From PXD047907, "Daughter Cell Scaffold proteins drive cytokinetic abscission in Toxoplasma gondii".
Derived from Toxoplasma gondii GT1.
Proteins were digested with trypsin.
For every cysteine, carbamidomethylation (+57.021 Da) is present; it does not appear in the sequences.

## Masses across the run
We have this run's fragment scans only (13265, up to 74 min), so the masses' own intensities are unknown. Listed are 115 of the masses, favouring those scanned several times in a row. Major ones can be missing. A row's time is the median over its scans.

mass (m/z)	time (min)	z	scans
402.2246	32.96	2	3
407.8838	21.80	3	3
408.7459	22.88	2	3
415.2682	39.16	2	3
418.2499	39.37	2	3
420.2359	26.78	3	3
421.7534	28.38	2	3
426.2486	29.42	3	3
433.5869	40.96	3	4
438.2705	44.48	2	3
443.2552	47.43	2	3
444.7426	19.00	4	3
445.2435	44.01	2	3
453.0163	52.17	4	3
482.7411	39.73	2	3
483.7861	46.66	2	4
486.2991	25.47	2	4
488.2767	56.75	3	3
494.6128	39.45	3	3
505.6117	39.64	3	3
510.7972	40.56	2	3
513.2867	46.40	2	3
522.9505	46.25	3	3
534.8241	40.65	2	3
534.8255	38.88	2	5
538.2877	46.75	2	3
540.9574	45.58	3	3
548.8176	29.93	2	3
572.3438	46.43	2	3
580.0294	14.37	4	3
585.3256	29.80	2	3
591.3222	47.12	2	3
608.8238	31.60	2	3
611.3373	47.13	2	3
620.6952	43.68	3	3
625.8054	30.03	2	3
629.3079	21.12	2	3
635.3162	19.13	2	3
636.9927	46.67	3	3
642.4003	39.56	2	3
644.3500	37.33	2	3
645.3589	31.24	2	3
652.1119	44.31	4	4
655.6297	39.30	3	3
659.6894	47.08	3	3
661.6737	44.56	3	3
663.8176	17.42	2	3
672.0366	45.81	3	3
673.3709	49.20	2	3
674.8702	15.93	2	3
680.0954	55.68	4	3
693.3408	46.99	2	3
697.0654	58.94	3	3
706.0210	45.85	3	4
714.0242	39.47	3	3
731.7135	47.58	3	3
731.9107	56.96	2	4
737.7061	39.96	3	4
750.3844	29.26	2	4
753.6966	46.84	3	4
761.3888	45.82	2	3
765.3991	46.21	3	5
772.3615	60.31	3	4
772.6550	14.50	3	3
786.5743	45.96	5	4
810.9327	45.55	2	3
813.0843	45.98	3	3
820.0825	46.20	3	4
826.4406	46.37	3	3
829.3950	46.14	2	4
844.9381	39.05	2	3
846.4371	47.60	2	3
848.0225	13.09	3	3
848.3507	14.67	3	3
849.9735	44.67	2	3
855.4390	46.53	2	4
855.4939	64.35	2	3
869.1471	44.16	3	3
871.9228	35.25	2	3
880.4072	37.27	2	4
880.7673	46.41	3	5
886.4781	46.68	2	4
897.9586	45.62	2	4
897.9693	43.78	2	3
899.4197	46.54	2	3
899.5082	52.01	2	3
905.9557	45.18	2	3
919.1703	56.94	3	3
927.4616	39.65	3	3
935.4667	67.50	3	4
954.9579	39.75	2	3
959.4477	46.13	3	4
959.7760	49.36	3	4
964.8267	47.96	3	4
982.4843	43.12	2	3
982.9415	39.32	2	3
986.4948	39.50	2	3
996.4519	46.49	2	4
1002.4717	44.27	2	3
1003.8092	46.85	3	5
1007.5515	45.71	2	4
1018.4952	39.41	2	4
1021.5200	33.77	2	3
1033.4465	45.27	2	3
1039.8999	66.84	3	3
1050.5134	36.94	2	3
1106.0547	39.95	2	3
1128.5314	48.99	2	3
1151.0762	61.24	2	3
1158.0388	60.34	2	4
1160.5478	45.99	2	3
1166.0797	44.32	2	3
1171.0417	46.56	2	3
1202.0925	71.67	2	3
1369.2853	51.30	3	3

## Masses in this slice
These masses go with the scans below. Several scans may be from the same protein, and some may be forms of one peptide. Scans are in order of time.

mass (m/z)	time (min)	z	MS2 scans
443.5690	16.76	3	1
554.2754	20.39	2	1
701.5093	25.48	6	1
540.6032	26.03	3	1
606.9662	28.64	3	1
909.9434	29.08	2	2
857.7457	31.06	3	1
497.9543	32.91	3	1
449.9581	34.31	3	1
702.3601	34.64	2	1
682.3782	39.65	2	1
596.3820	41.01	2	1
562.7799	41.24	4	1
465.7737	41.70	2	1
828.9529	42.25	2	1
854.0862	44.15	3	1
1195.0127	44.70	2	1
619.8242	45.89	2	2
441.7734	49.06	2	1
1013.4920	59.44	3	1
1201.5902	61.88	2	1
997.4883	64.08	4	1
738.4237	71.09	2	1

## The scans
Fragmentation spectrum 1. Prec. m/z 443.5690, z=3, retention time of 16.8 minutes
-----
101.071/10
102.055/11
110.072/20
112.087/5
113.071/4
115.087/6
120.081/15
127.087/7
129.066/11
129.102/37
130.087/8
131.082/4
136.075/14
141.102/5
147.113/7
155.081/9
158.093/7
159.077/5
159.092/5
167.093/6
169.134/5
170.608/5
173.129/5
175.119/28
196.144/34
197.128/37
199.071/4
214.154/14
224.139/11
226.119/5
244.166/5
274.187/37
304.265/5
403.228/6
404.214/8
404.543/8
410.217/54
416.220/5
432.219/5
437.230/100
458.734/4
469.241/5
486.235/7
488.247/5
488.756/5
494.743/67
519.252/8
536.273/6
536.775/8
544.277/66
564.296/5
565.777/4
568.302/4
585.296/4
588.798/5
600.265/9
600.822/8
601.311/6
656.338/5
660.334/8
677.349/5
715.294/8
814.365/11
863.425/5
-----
Fragment assignments: 437.230 = y7^2+, 494.743 = y8^2+, 544.277 = y9^2+, 274.187 = y2, 175.119 = y1, 214.154 = a2, 102.055 = imm. E, 224.139 = b2-18, 101.071 = a1, 519.252 = b9-18^2+, 600.822 = y10^2+, 660.334 = y5, 486.235 = y8-17^2+, 158.093 = y1-17, 403.228 = y3, 112.087 = imm. R-17
Ranked matches:
1. QIVDGRQEEVR [very high]
Protein: HEAT repeat-containing protein (TGGT1_231600, A0A125YHR1)

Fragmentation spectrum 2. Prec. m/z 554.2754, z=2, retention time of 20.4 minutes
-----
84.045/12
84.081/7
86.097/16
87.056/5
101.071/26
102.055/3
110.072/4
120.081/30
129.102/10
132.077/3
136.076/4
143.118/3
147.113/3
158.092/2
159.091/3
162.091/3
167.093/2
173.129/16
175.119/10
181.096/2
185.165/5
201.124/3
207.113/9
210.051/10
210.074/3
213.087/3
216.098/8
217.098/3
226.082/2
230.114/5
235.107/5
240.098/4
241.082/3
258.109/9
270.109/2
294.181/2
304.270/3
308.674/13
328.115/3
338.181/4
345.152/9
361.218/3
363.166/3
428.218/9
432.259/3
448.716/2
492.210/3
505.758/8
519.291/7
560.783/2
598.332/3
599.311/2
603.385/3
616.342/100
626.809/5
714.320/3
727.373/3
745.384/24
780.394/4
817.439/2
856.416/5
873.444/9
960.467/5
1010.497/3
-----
Fragment assignments: 616.342 = y6, 120.081 = imm. F, 101.071 = imm. Q, 745.384 = y7, 308.674 = y6^2+, 84.045 = imm. E-18, 175.119 = y1, 873.444 = y8, 258.109 = internal-QE, 345.152 = b3-18, 207.113 = a2, 428.218 = y8-18^2+, 216.098 = internal-SQ, 519.291 = y5, 856.416 = y8-17, 230.114 = internal-QE-28, 960.467 = y9, 235.107 = b2, 240.098 = internal-QE-18, 492.210 = b4, 361.218 = y3, 363.166 = b3, 217.098 = b2-18, 432.259 = y4, 727.373 = y7-18, 102.055 = imm. E, 598.332 = y6-18, 599.311 = y6-17, 158.092 = y1-17
Ranked matches:
1. FSQEPSASVR [very high]
Protein: HEAT repeat-containing protein (TGGT1_231600, A0A125YHR1)

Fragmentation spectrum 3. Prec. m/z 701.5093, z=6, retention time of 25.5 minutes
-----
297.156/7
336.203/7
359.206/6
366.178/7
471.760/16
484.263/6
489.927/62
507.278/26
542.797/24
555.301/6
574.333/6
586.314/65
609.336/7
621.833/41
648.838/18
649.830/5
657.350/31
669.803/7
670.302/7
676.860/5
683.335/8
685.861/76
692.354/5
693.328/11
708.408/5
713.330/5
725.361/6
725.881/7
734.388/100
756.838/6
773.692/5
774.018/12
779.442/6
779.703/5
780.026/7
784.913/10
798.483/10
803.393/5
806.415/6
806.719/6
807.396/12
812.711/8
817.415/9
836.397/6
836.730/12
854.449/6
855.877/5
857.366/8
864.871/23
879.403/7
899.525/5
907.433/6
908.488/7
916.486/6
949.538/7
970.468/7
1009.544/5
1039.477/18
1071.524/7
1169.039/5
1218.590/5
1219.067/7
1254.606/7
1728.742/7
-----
Fragment assignments: no ion series assigned
Ranked matches: none found

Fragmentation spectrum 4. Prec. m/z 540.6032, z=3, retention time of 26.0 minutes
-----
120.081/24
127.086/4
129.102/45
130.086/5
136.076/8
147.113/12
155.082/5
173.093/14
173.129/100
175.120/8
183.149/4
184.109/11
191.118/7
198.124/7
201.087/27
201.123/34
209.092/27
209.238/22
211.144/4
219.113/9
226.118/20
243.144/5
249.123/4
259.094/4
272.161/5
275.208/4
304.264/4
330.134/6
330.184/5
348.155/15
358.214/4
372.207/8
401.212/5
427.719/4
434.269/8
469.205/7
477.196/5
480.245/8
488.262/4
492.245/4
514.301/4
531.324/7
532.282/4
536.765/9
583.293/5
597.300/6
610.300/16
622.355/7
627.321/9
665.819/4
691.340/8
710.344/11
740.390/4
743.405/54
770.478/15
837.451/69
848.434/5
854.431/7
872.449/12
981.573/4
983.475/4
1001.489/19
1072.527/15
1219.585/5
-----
Fragment assignments: 173.129 = a2, 743.405 = y6, 129.102 = y1-18, 201.123 = b2, 201.087 = internal-AE, 120.081 = imm. F, 1001.489 = y8, 610.300 = y10^2+, 348.155 = internal-AEF, 1072.527 = y9, 173.093 = internal-AE-28, 872.449 = y7, 147.113 = y1, 710.344 = y12^2+, 219.113 = internal-FA, 536.765 = y9^2+, 372.207 = y6^2+, 531.324 = y4, 469.205 = internal-PDQQ, 854.431 = y7-18, 191.118 = internal-FA-28, 597.300 = internal-PDQQK, 272.161 = b3, 130.086 = y1-17, 477.196 = internal-EFAE, 1219.585 = y10, 427.719 = y7-18^2+, 983.475 = y8-18, 275.208 = y2, 259.094 = internal-EE, 514.301 = y4-17, 665.819 = y11-18^2+, 492.245 = y8-18^2+
Ranked matches:
1. SLAEFAEEPDQQKK [very high]
Protein: HEAT repeat-containing protein (TGGT1_231600, A0A125YHR1)

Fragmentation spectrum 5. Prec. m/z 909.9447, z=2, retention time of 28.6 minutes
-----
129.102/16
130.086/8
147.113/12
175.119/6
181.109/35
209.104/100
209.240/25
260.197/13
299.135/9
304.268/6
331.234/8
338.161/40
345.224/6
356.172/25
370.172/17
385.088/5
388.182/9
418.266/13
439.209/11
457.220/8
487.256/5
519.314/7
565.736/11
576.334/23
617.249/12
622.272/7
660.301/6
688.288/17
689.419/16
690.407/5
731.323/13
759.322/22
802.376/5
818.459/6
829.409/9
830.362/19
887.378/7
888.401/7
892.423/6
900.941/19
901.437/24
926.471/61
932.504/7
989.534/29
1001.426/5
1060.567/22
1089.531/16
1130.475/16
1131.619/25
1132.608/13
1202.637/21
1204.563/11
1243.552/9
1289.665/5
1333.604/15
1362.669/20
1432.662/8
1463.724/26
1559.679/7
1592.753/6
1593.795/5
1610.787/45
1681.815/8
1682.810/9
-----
Fragment assignments: 209.104 = b2, 1610.787 = y16, 338.161 = b3-18, 181.109 = a2, 989.534 = y10, 1463.724 = y15, 356.172 = b3, 901.437 = prec-17^2+, 576.334 = y6, 759.322 = b7, 1060.567 = y11, 1202.637 = y13, 1362.669 = y14, 830.362 = b8, 900.941 = prec-18^2+, 688.288 = b6, 689.419 = y7, 1130.475 = b11, 129.102 = y1-18, 260.197 = y2, 418.266 = y4, 617.249 = b5, 147.113 = y1, 565.736 = b11^2+, 439.209 = b4-18, 1682.810 = y17 isotope, 1243.552 = b12, 331.234 = y3, 1681.815 = y17, 130.086 = y1-17, 457.220 = b4, 887.378 = b9, 932.504 = y9, 519.314 = y5, 622.272 = b12^2+, 1559.679 = b16, 818.459 = y8, 1001.426 = b10
Ranked matches:
1. HAFTCAAAGNELGTSALK [very high]
Protein: HEAT repeat-containing protein (TGGT1_231600, A0A125YHR1)

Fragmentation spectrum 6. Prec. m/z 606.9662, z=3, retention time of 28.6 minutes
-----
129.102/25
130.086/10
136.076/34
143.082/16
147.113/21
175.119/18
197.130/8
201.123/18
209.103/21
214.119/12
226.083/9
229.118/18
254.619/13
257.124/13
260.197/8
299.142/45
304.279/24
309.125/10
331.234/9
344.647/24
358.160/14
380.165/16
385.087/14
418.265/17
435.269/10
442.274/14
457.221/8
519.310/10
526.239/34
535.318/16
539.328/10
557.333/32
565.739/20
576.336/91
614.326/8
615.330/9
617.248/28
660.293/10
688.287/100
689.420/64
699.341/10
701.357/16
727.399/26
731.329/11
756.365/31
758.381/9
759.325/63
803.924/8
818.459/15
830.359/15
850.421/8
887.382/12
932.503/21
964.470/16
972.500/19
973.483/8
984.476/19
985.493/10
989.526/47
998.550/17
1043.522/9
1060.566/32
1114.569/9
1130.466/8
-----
The same neutral mass as scan 5, in a different charge state and at about the same time. Recurring here: scan 5's y4, y5, y6, y7, y8, y9, y10 and y11.
Fragment assignments: 688.287 = b6, 576.336 = y6, 689.420 = y7, 759.325 = b7, 989.526 = y10, 1060.566 = y11, 617.248 = b5, 129.102 = y1-18, 344.647 = b6^2+, 147.113 = y1, 209.103 = b2, 932.503 = y9, 565.739 = b11^2+, 972.500 = y10-17, 201.123 = y4-17^2+, 418.265 = y4, 143.082 = internal-AA, 380.165 = b7^2+, 818.459 = y8, 830.359 = b8, 214.119 = internal-AAA, 887.382 = b9, 731.329 = a7, 309.125 = b5^2+, 130.086 = y1-17, 519.310 = y5, 660.293 = a6, 331.234 = y3, 1114.569 = y12-17, 457.221 = b4, 260.197 = y2, 1130.466 = b11
Ranked matches:
1. HAFTCAAAGNELGTSALK [very high]
Protein: HEAT repeat-containing protein (TGGT1_231600, A0A125YHR1)

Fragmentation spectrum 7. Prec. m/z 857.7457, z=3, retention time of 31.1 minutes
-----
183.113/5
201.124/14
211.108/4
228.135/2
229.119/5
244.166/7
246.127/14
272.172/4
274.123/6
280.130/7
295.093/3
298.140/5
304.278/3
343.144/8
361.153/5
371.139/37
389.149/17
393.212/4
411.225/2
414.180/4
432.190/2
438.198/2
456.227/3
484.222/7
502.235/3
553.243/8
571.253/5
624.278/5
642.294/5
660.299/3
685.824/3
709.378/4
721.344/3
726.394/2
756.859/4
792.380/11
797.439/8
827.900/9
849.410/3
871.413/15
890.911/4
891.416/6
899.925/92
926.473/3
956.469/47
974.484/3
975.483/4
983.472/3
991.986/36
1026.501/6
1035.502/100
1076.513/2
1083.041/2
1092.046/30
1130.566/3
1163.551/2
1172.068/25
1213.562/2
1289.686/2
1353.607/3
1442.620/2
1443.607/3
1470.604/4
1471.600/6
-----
Fragment assignments: 1035.502 = y22^2+, 899.925 = y19^2+, 956.469 = y20^2+, 371.139 = b3-18, 991.986 = y21^2+, 1092.046 = y23^2+, 1172.068 = y24^2+, 389.149 = b3, 871.413 = y18^2+, 246.127 = internal-CI-28, 201.124 = a2, 792.380 = y16^2+, 827.900 = y17^2+, 797.439 = y7, 484.222 = b4-18, 280.130 = internal-EAP-18, 1026.501 = y22-18^2+, 891.416 = y19-17^2+, 274.123 = internal-CI, 361.153 = a3, 571.253 = b5-18, 642.294 = b6-18, 229.119 = b2, 298.140 = internal-EAP, 211.108 = b2-18, 756.859 = y15^2+, 272.172 = y2, 709.378 = y6-17, 685.824 = y13^2+, 926.473 = y8, 502.235 = b4, 983.472 = y21-17^2+, 660.299 = b6, 1353.607 = y13-17, 721.344 = y14^2+, 1163.551 = y24-17^2+, 432.190 = internal-CISA, 726.394 = y6, 1083.041 = y23-18^2+
Ranked matches:
1. EVCISAIGSAAAASGNGEEAPSNRPR [very high]
Protein: HEAT repeat-containing protein (TGGT1_231600, A0A125YHR1)

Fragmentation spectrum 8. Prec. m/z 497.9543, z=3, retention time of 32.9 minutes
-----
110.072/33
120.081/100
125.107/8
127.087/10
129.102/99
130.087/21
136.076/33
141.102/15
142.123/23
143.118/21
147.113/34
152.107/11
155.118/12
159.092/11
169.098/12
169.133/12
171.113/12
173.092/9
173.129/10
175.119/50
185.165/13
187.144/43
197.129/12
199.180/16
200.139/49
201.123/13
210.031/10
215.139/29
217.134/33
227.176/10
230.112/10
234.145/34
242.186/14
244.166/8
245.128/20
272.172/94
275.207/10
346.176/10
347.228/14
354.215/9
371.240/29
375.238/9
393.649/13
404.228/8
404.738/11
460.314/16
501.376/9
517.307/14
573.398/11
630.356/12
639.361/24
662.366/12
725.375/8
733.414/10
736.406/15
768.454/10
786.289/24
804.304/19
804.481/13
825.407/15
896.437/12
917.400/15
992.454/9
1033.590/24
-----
Fragment assignments: 120.081 = imm. F, 129.102 = y1-18, 187.144 = a2, 147.113 = y1, 215.139 = b2, 1033.590 = y9, 639.361 = y11^2+, 130.087 = y1-17, 804.481 = y7, 197.129 = b2-18, 630.356 = y11-18^2+, 346.176 = internal-TPF, 275.207 = y2, 501.376 = y4
Ranked matches:
1. LTPFTQSTDILKK [very high]
Protein: HEAT repeat-containing protein (TGGT1_231600, A0A125YHR1)

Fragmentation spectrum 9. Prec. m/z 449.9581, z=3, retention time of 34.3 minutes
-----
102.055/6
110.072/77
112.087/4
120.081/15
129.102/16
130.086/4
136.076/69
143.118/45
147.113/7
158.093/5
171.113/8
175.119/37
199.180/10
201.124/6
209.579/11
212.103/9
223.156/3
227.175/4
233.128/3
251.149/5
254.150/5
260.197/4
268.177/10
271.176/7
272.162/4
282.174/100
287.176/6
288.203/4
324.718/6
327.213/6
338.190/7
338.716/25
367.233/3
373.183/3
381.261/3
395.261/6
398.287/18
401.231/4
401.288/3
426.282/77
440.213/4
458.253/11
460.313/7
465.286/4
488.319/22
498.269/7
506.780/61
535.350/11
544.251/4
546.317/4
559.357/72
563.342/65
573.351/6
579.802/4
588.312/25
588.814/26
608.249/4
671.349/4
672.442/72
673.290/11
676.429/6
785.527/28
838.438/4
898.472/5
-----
Fragment assignments: 282.174 = b5^2+, 426.282 = b4, 110.072 = imm. H, 672.442 = y6, 559.357 = y5, 563.342 = b5, 143.118 = internal-AV-28, 175.119 = y1, 785.527 = y7, 338.716 = b6^2+, 488.319 = y4, 398.287 = a4, 535.350 = a5, 199.180 = internal-LL-28, 171.113 = internal-AV, 271.176 = y2-17, 676.429 = b6, 327.213 = b3, 201.124 = internal-SI, 395.261 = b7^2+, 254.150 = internal-LAS-18, 251.149 = internal-HL, 158.093 = y1-17, 112.087 = imm. R-17, 227.175 = internal-LL, 272.162 = internal-LAS, 465.286 = b9-18^2+, 288.203 = y2, 546.317 = b5-17, 223.156 = internal-HL-28, 401.288 = y3
Ranked matches:
1. RAVVHLLASILR [very high]
Protein: HEAT repeat-containing protein (TGGT1_231600, A0A125YHR1)

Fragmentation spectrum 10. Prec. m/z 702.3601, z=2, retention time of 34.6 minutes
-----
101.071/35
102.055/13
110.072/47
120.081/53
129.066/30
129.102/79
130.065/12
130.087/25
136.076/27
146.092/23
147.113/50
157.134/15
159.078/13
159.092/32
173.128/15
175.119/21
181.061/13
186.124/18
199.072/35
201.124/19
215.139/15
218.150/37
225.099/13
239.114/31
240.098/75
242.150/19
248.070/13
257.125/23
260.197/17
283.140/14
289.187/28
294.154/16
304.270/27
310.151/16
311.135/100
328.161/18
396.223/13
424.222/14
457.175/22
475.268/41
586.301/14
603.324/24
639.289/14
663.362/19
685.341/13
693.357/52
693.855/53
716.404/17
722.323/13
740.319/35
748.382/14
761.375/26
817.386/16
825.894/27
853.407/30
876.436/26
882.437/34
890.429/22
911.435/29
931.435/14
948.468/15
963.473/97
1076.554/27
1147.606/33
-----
Fragment assignments: 311.135 = b3-17, 963.473 = y8, 129.102 = y1-18, 240.098 = b2-17, 693.855 = prec-18^2+ isotope, 693.357 = prec-18^2+, 147.113 = y1, 475.268 = y4, 218.150 = y2, 101.071 = a1, 159.092 = imm. W, 239.114 = b2-18, 911.435 = b8-18, 289.187 = y3, 1076.554 = y9, 876.436 = y7, 130.087 = y1-17, 603.324 = y5, 257.125 = b2, 242.150 = internal-IQ, 201.124 = y2-17, 328.161 = b3, 716.404 = y6, 310.151 = b3-18, 586.301 = y5-17, 424.222 = b4-17, 248.070 = internal-SC
Ranked matches:
1. QQALSCIQWAAK [very high]
Protein: HEAT repeat-containing protein (TGGT1_231600, A0A125YHR1)

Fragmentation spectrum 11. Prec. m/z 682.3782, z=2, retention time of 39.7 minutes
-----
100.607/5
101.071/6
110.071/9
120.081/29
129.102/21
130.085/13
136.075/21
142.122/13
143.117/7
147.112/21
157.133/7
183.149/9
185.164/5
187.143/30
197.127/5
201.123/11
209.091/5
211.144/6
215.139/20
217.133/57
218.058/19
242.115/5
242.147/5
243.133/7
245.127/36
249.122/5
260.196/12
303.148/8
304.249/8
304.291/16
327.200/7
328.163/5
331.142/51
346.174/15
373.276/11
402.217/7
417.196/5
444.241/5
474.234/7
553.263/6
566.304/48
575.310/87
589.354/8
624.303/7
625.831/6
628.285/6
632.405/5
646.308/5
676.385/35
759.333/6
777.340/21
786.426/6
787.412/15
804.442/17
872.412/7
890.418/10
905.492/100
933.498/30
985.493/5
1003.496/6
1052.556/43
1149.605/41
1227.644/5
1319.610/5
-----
Against scan 8, this peptide measures about 128.10 Da lighter. Recurring here: scan 8's b2 and y1. Moved by the same mass, divided by the ion's charge: that scan's y4 to 373.276 (y3 here), y7 to 676.385 (y6 here), y9 to 905.492 (y8 here), y11^2+ to 575.310 (y10^2+ here).
Fragment assignments: 905.492 = y8, 575.310 = y10^2+, 217.133 = internal-PF-28, 566.304 = y10-18^2+, 1052.556 = y9, 1149.605 = y10, 245.127 = internal-PF, 676.385 = y6, 187.143 = a2, 120.081 = imm. F, 147.112 = y1, 129.102 = y1-18, 215.139 = b2, 804.442 = y7, 346.174 = internal-TPF, 787.412 = y7-17, 130.085 = y1-17, 260.196 = y2, 373.276 = y3, 589.354 = y5, 474.234 = internal-PFTQ, 786.426 = y7-18, 625.831 = y11^2+, 101.071 = imm. Q, 249.122 = internal-FT, 328.163 = internal-TPF-18, 197.127 = b2-18, 417.196 = internal-STDI, 444.241 = y8-18^2+
Ranked matches:
1. LTPFTQSTDILK [very high]
Protein: HEAT repeat-containing protein (TGGT1_231600, A0A125YHR1)

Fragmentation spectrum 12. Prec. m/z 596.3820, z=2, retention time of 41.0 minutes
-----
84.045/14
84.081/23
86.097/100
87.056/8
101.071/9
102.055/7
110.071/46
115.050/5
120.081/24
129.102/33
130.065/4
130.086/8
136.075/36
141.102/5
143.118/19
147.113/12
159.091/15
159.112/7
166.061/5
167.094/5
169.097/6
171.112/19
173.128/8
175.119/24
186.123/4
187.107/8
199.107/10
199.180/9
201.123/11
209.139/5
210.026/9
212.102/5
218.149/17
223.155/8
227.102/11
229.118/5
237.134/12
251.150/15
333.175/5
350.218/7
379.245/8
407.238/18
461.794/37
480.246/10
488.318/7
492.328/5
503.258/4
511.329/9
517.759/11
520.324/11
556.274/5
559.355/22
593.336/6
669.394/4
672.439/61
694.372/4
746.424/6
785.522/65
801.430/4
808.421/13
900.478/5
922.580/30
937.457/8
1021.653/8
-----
Compared with scan 9, this peptide measures about 156.10 Da lighter. Recurring here: that scan's y1, y4, y5, y6 and y7. Shifted by that mass: scan 9's b3 to 171.112 (b2 here), b5 to 407.238 (b4 here), b6 to 520.324 (b5 here).
Fragment assignments: 86.097 = imm. L/I, 785.522 = y7, 672.439 = y6, 110.071 = imm. H, 461.794 = y8^2+, 922.580 = y8, 175.119 = y1, 559.355 = y5, 171.112 = b2, 143.118 = a2, 407.238 = b4, 251.150 = internal-HL, 237.134 = internal-VH, 201.123 = internal-SI, 520.324 = b5, 511.329 = y9^2+, 223.155 = internal-HL-28, 1021.653 = y9, 379.245 = a4, 173.128 = internal-SI-28, 350.218 = internal-VHL, 488.318 = y4, 209.139 = internal-VH-28, 492.328 = a5
Ranked matches:
1. AVVHLLASILR [very high]
Protein: HEAT repeat-containing protein (TGGT1_231600, A0A125YHR1)

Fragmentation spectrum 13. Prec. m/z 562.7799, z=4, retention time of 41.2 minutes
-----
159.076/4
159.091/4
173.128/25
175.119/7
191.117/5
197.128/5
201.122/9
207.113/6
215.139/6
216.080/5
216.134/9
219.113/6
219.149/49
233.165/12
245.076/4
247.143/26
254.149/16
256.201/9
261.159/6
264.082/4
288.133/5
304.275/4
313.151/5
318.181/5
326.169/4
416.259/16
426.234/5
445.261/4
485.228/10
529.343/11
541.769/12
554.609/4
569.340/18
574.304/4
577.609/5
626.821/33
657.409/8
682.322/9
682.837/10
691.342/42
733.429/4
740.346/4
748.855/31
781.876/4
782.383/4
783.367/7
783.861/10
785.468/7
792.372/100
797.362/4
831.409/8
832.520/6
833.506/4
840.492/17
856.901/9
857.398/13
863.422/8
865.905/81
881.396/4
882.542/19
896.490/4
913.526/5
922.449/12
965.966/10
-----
Fragment assignments: 792.372 = y14^2+, 865.905 = y15^2+, 219.149 = a2, 691.342 = y12^2+, 626.821 = y11^2+, 748.855 = y13^2+, 247.143 = b2, 173.128 = internal-SL-28, 857.398 = y15-17^2+, 233.165 = internal-LF-28, 922.449 = y16^2+, 541.769 = y9^2+, 965.966 = y17^2+, 485.228 = y8^2+, 783.861 = y14-17^2+, 201.122 = internal-SL, 856.901 = y15-18^2+, 175.119 = y1, 783.367 = y14-18^2+, 219.113 = internal-FA, 261.159 = internal-LF, 191.117 = internal-FA-28, 318.181 = b3, 577.609 = y15^3+, 159.076 = internal-AS, 740.346 = y13-17^2+, 445.261 = y4, 574.304 = y5, 245.076 = internal-DE
Ranked matches:
1. VFASLFSDEGLLHEEEGRGR [very high]
Protein: HEAT repeat-containing protein (TGGT1_231600, A0A125YHR1)

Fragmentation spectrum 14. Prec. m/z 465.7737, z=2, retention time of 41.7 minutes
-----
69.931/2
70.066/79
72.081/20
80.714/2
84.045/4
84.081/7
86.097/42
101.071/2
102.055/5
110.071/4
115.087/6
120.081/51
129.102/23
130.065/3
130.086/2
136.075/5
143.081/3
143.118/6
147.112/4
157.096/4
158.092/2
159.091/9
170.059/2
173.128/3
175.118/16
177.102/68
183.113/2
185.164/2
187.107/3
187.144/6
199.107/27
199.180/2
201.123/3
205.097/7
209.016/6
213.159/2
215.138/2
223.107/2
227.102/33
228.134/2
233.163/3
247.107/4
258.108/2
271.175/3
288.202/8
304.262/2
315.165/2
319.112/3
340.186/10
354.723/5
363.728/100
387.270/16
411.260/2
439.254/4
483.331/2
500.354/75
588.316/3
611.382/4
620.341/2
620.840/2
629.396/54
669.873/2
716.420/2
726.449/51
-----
Fragment assignments: 363.728 = y6^2+, 70.066 = imm. P, 500.354 = y4, 177.102 = a2, 629.396 = y5, 726.449 = y6, 120.081 = imm. F, 86.097 = imm. L/I, 227.102 = internal-PE, 199.107 = internal-PE-28, 72.081 = imm. V, 387.270 = y3, 175.118 = y1, 340.186 = internal-PEL, 288.202 = y2, 205.097 = b2, 354.723 = y6-18^2+, 102.055 = imm. E, 439.254 = internal-PELV, 84.045 = imm. E-18, 611.382 = y5-18, 271.175 = y2-17, 185.164 = internal-LV-28, 158.092 = y1-17, 483.331 = y4-17, 213.159 = internal-LV
Ranked matches:
1. GFPELVLR [very high]
Protein: V-type proton ATPase subunit H (TGGT1_208590, S7UIP4)

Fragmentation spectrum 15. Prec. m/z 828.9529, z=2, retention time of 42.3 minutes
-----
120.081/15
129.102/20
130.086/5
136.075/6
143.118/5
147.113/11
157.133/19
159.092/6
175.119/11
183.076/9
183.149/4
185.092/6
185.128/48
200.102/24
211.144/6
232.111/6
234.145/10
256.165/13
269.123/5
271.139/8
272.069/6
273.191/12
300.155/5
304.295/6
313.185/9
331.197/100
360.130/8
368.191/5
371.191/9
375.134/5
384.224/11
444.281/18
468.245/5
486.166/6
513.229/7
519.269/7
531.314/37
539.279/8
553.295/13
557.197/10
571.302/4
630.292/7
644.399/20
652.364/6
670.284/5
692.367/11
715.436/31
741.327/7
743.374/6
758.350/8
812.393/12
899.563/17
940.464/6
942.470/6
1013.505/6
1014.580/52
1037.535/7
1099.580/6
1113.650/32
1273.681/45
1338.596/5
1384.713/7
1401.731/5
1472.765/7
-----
Fragment assignments: 331.197 = y3, 1014.580 = y10, 185.128 = b2, 1273.681 = y12, 531.314 = y5, 1113.650 = y11, 715.436 = y7, 200.102 = internal-AQ, 129.102 = y1-18, 644.399 = y6, 157.133 = a2, 444.281 = y4, 899.563 = y9, 256.165 = b3, 692.367 = y13-18^2+, 147.113 = y1, 384.224 = b4, 234.145 = y2, 371.191 = internal-DALA, 313.185 = y3-18, 360.130 = internal-AQC, 271.139 = internal-AAQ, 758.350 = b7, 741.327 = b7-17, 1472.765 = y14, 1384.713 = y13-17, 942.470 = b9, 1013.505 = b10, 211.144 = internal-LP, 185.092 = internal-PS, 375.134 = internal-CVD, 1401.731 = y13, 130.086 = y1-17, 300.155 = internal-DAL, 183.149 = internal-LP-28
Ranked matches:
1. IAAQCVDALAISLPSK [very high]
Protein: HEAT repeat-containing protein (TGGT1_231600, A0A125YHR1)

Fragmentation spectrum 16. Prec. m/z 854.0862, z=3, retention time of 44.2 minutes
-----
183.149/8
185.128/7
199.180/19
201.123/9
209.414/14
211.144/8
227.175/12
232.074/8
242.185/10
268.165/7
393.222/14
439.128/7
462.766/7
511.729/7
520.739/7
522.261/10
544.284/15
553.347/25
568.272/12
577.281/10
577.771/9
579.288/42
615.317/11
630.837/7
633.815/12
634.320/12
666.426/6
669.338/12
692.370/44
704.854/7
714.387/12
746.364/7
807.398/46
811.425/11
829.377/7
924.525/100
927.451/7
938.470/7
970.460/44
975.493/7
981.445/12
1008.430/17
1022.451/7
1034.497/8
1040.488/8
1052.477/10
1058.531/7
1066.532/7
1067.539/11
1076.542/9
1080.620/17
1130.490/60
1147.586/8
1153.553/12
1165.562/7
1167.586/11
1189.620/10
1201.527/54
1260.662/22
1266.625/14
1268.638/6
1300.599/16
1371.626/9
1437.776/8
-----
Fragment assignments: 1130.490 = y9, 1201.527 = y10, 807.398 = y7, 970.460 = y8, 692.370 = y6, 579.288 = y5, 1260.662 = b12, 199.180 = a2, 1300.599 = y11, 393.222 = y3, 227.175 = b2, 522.261 = y4, 1189.620 = b11, 1076.542 = b10, 1371.626 = y12, 232.074 = internal-AC, 439.128 = internal-CYD, 185.128 = internal-LA, 1058.531 = b10-18, 630.837 = b12^2+, 975.493 = b9, 746.364 = b7
Ranked matches:
1. LLDTSTDKTTLAVACYDLGEFAR [high]
Protein: V-type proton ATPase subunit H (TGGT1_208590, S7UIP4)

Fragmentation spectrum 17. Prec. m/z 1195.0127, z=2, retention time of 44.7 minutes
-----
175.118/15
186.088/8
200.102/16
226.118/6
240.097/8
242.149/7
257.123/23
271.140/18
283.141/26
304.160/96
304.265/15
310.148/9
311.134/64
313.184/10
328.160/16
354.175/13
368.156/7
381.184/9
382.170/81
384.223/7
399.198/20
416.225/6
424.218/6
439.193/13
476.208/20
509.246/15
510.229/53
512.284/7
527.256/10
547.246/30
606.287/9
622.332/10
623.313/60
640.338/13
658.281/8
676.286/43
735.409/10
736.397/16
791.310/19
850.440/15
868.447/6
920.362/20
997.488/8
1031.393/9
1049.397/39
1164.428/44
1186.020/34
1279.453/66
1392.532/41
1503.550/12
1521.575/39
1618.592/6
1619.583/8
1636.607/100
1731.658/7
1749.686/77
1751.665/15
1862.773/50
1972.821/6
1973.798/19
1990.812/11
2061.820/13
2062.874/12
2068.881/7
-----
Fragment assignments: 1636.607 = y14, 304.160 = y2, 382.170 = b5-17, 1749.686 = y15, 1279.453 = y11, 311.134 = b4-17, 623.313 = b7-17, 510.229 = b6-17, 1862.773 = y16, 1164.428 = y10, 676.286 = y6, 1392.532 = y12, 1049.397 = y9, 1521.575 = y13, 547.246 = y5, 257.123 = b3, 476.208 = y4, 920.362 = y8, 399.198 = b5, 791.310 = y7, 1973.798 = y17-17, 271.140 = internal-AAQ, 200.102 = internal-AQ, 736.397 = b8-17, 328.160 = b4, 175.118 = y1, 509.246 = b6-18, 850.440 = b9-18, 640.338 = b7, 1990.812 = y17, 735.409 = b8-18, 527.256 = b6, 622.332 = b7-18, 313.184 = internal-AQL, 310.148 = b4-18, 1031.393 = y9-18, 381.184 = b5-18, 1619.583 = y14-17, 997.488 = b10, 240.097 = b3-17, 186.088 = b2, 658.281 = y6-18, 242.149 = internal-QL, 384.223 = internal-AAQL, 1618.592 = y14-18, 1972.821 = y17-18, 868.447 = b9
Ranked matches:
1. QGAAAQLLDELDDEEDEAGDER [very high]
Protein: HEAT repeat-containing protein (TGGT1_231600, A0A125YHR1)

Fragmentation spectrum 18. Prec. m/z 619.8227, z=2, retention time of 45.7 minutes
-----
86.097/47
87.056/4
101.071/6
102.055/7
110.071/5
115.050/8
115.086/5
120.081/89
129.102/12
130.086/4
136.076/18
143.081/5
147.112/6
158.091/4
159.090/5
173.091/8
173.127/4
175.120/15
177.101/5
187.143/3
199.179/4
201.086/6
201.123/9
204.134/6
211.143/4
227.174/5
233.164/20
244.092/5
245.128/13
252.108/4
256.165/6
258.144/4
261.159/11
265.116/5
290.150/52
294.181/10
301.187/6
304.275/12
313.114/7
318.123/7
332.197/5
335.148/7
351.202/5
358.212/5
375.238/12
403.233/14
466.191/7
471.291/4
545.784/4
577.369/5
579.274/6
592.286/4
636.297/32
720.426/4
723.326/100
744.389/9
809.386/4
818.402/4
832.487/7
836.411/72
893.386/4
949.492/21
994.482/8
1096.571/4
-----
Fragment assignments: 723.326 = y6, 120.081 = imm. F, 836.411 = y7, 290.150 = b3, 86.097 = imm. L/I, 636.297 = y5, 949.492 = y8, 233.164 = internal-FL-28, 175.120 = y1, 403.233 = b4, 375.238 = a4, 261.159 = internal-FL, 201.123 = internal-LS, 466.191 = y3, 335.148 = y2, 318.123 = y2-17, 579.274 = y4, 227.174 = internal-LL, 143.081 = b2, 332.197 = internal-AFL, 115.086 = a2, 199.179 = internal-LL-28, 258.144 = internal-LSG, 1096.571 = y9, 173.127 = internal-LS-28, 158.091 = y1-17, 818.402 = y7-18
Ranked matches:
1. AAFLLSGLMCR [very high]
Protein: V-type proton ATPase subunit H (TGGT1_208590, S7UIP4)

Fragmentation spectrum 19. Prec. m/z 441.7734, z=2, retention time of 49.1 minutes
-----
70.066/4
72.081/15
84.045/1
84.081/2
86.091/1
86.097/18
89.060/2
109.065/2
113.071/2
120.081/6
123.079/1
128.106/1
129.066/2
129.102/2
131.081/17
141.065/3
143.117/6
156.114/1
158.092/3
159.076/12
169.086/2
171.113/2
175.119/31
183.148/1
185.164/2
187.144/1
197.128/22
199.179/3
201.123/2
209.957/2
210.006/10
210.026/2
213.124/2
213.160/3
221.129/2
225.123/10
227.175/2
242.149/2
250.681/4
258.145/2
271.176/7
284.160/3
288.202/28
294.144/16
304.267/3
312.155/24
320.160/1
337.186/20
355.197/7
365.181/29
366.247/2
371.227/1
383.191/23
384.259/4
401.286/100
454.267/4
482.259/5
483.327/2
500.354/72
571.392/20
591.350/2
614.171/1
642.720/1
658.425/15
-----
Fragment assignments: 401.286 = y3, 500.354 = y4, 175.119 = y1, 365.181 = b4-18, 288.202 = y2, 312.155 = b3, 383.191 = b4, 197.128 = a2, 571.392 = y5, 86.097 = imm. L/I, 131.081 = internal-SA-28, 294.144 = b3-18, 658.425 = y6, 72.081 = imm. V, 159.076 = internal-SA, 225.123 = b2, 271.176 = y2-17, 355.197 = a4, 143.117 = internal-AV-28, 482.259 = b5, 250.681 = y4^2+, 454.267 = a5, 384.259 = y3-17, 284.160 = a3, 158.092 = y1-17, 213.160 = internal-VL, 141.065 = internal-SA-18, 199.179 = internal-LL-28, 258.145 = internal-SAV, 227.175 = internal-LL, 171.113 = internal-AV, 185.164 = internal-VL-28, 483.327 = y4-17, 201.123 = internal-LS, 84.045 = a1, 371.227 = internal-LSAV
Ranked matches:
1. [Gln->pyro-Glu]-QLSAVLLR [very high]
Protein: HEAT repeat-containing protein (TGGT1_231600, A0A125YHR1)

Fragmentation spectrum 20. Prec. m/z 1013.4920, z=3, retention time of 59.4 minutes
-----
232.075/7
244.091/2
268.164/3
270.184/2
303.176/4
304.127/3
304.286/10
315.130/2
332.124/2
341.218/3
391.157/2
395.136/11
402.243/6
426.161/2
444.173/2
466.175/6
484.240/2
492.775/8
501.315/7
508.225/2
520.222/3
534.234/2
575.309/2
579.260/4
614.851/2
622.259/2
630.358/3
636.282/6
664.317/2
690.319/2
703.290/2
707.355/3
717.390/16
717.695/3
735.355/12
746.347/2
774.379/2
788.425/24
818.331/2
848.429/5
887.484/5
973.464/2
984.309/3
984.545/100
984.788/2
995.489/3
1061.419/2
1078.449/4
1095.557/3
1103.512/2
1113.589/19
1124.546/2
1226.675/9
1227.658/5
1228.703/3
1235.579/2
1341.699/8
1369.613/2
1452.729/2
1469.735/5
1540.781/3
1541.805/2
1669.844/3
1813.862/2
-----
Fragment assignments: 984.545 = y9, 788.425 = y7, 1113.589 = y10, 717.390 = y6, 735.355 = b7, 395.136 = b3, 1226.675 = y11, 1341.699 = y12, 492.775 = y9^2+, 501.315 = y4, 232.075 = b2, 636.282 = b6, 402.243 = y3, 466.175 = b4, 848.429 = b8, 887.484 = y8, 1469.735 = y13, 579.260 = b5, 303.176 = y2, 1540.781 = y14, 707.355 = a7, 268.164 = internal-PVA, 630.358 = y5, 1669.844 = y15, 341.218 = internal-ALGV, 995.489 = b9, 508.225 = internal-CYAL, 1124.546 = b10, 315.130 = internal-AQD, 244.091 = internal-EN, 1369.613 = b12, 332.124 = internal-MEA, 1452.729 = y13-17, 484.240 = internal-PVASE, 444.173 = internal-EAQD
Ranked matches:
1. ACYALGVLFENMEAQDLEPVASEVVQR [very high]
Protein: HEAT repeat-containing protein (TGGT1_231600, A0A125YHR1)

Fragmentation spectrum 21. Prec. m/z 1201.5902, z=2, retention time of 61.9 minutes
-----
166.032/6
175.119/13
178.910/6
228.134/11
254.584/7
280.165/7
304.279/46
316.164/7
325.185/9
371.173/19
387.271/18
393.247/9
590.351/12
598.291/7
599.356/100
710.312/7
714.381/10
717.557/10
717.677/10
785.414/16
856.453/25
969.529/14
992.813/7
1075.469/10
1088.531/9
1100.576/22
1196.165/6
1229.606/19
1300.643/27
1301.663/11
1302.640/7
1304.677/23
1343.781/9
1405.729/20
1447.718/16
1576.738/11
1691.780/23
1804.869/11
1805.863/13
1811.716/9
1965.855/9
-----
Fragment assignments: 599.356 = y5, 1300.643 = y12, 856.453 = y8, 1691.780 = y15, 1100.576 = y10, 1229.606 = y11, 371.173 = internal-PLC, 387.271 = y3, 785.414 = y7, 1447.718 = y13, 969.529 = y9, 1805.863 = y16 isotope, 175.119 = y1, 1576.738 = y14, 228.134 = b2, 1804.869 = y16, 714.381 = y6, 325.185 = b3, 598.291 = b5
Ranked matches:
1. INPLCLDEFAEMLAADPDLVR [very high]
Protein: V-type proton ATPase subunit H (TGGT1_208590, S7UIP4)

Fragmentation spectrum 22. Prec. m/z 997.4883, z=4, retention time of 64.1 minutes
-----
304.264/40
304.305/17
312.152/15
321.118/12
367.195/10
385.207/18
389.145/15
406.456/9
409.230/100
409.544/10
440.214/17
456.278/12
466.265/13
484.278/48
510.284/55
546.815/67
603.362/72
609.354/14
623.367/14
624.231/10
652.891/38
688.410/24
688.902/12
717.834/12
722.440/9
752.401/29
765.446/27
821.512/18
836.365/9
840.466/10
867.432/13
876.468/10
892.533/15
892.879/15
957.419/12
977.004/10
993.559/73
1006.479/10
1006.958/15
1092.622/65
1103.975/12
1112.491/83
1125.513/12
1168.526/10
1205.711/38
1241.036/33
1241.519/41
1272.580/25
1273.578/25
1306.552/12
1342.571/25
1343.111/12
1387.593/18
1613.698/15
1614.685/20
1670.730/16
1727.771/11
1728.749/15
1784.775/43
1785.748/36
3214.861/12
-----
Fragment assignments: 409.230 = y3, 1112.491 = y20^2+, 993.559 = b10, 1092.622 = b11, 510.284 = y4, 484.278 = b5, 1784.775 = y16, 1205.711 = b12, 1241.036 = y23^2+, 752.401 = y6, 765.446 = b8, 1273.578 = y10 isotope, 1272.580 = y10, 385.207 = b4, 1387.593 = y11, 440.214 = internal-PDVQ, 1670.730 = y14, 892.879 = y16^2+, 312.152 = internal-PDV, 1613.698 = y13, 389.145 = internal-MGAE, 623.367 = y5, 867.432 = y7, 466.265 = b5-18, 1125.513 = y9, 1306.552 = y24^2+, 456.278 = a5, 1103.975 = y20-17^2+, 1727.771 = y15, 367.195 = b4-18
Ranked matches:
1. SPTVVPAILDVLVAMGAEPDVQGGGPEDFEEDELTPHR [very high]
Protein: HEAT repeat-containing protein (TGGT1_231600, A0A125YHR1)

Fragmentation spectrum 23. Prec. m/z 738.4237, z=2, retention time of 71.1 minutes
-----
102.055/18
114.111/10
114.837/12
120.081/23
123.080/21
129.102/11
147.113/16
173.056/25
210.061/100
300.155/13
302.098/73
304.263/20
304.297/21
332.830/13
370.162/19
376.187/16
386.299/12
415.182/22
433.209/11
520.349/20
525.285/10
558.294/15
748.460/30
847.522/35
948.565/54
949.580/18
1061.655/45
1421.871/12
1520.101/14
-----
Fragment assignments: 302.098 = b3, 1061.655 = y9, 847.522 = y7, 748.460 = y6, 173.056 = b2, 120.081 = imm. F, 415.182 = b4, 520.349 = y4, 102.055 = imm. E, 376.187 = internal-LDF, 147.113 = y1, 300.155 = internal-GEL, 129.102 = y1-18
Ranked matches:
1. DGELLTVLDFLLK [very high]
Protein: HEAT repeat-containing protein (TGGT1_231600, A0A125YHR1)

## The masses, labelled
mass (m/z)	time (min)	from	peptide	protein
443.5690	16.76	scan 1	QIVDGRQEEVR	HEAT repeat-containing protein (A0A125YHR1)
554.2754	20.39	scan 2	FSQEPSASVR	HEAT repeat-containing protein (A0A125YHR1)
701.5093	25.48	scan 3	unassigned	-
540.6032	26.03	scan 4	SLAEFAEEPDQQKK	HEAT repeat-containing protein (A0A125YHR1)
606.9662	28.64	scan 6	HAFTCAAAGNELGTSALK	HEAT repeat-containing protein (A0A125YHR1)
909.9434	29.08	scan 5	HAFTCAAAGNELGTSALK	HEAT repeat-containing protein (A0A125YHR1)
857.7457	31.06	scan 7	EVCISAIGSAAAASGNGEEAPSNRPR	HEAT repeat-containing protein (A0A125YHR1)
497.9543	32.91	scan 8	LTPFTQSTDILKK	HEAT repeat-containing protein (A0A125YHR1)
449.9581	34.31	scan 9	RAVVHLLASILR	HEAT repeat-containing protein (A0A125YHR1)
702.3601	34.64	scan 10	QQALSCIQWAAK	HEAT repeat-containing protein (A0A125YHR1)
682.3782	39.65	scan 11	LTPFTQSTDILK	HEAT repeat-containing protein (A0A125YHR1)
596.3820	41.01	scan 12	AVVHLLASILR	HEAT repeat-containing protein (A0A125YHR1)
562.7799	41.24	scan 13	VFASLFSDEGLLHEEEGRGR	HEAT repeat-containing protein (A0A125YHR1)
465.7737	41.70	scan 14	GFPELVLR	V-type proton ATPase subunit H (S7UIP4)
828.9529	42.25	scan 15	IAAQCVDALAISLPSK	HEAT repeat-containing protein (A0A125YHR1)
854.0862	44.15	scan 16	LLDTSTDKTTLAVACYDLGEFAR	V-type proton ATPase subunit H (S7UIP4)
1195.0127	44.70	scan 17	QGAAAQLLDELDDEEDEAGDER	HEAT repeat-containing protein (A0A125YHR1)
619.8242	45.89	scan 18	AAFLLSGLMCR	V-type proton ATPase subunit H (S7UIP4)
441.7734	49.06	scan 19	[Gln->pyro-Glu]-QLSAVLLR	HEAT repeat-containing protein (A0A125YHR1)
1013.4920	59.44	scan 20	ACYALGVLFENMEAQDLEPVASEVVQR	HEAT repeat-containing protein (A0A125YHR1)
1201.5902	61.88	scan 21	INPLCLDEFAEMLAADPDLVR	V-type proton ATPase subunit H (S7UIP4)
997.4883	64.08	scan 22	SPTVVPAILDVLVAMGAEPDVQGGGPEDFEEDELTPHR	HEAT repeat-containing protein (A0A125YHR1)
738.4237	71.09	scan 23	DGELLTVLDFLLK	HEAT repeat-containing protein (A0A125YHR1)

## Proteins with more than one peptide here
- Scans 1, 2, 4, 5, 6, 7, 8, 9, 10, 11, 12, 13, 15, 17, 19, 20, 22 and 23: 17 peptides of HEAT repeat-containing protein (TGGT1_231600, A0A125YHR1). These scans cover residues 60-78, 104-125, 192-209, 213-226, 270-282, 296-307, 316-369, 379-391, 476-502, 517-542 and 661-702 of its 1169 residues.
- Scans 14, 16, 18 and 21: 4 peptides of V-type proton ATPase subunit H (TGGT1_208590, S7UIP4). These scans cover residues 81-101, 167-177, 233-240 and 400-422 of its 475 residues.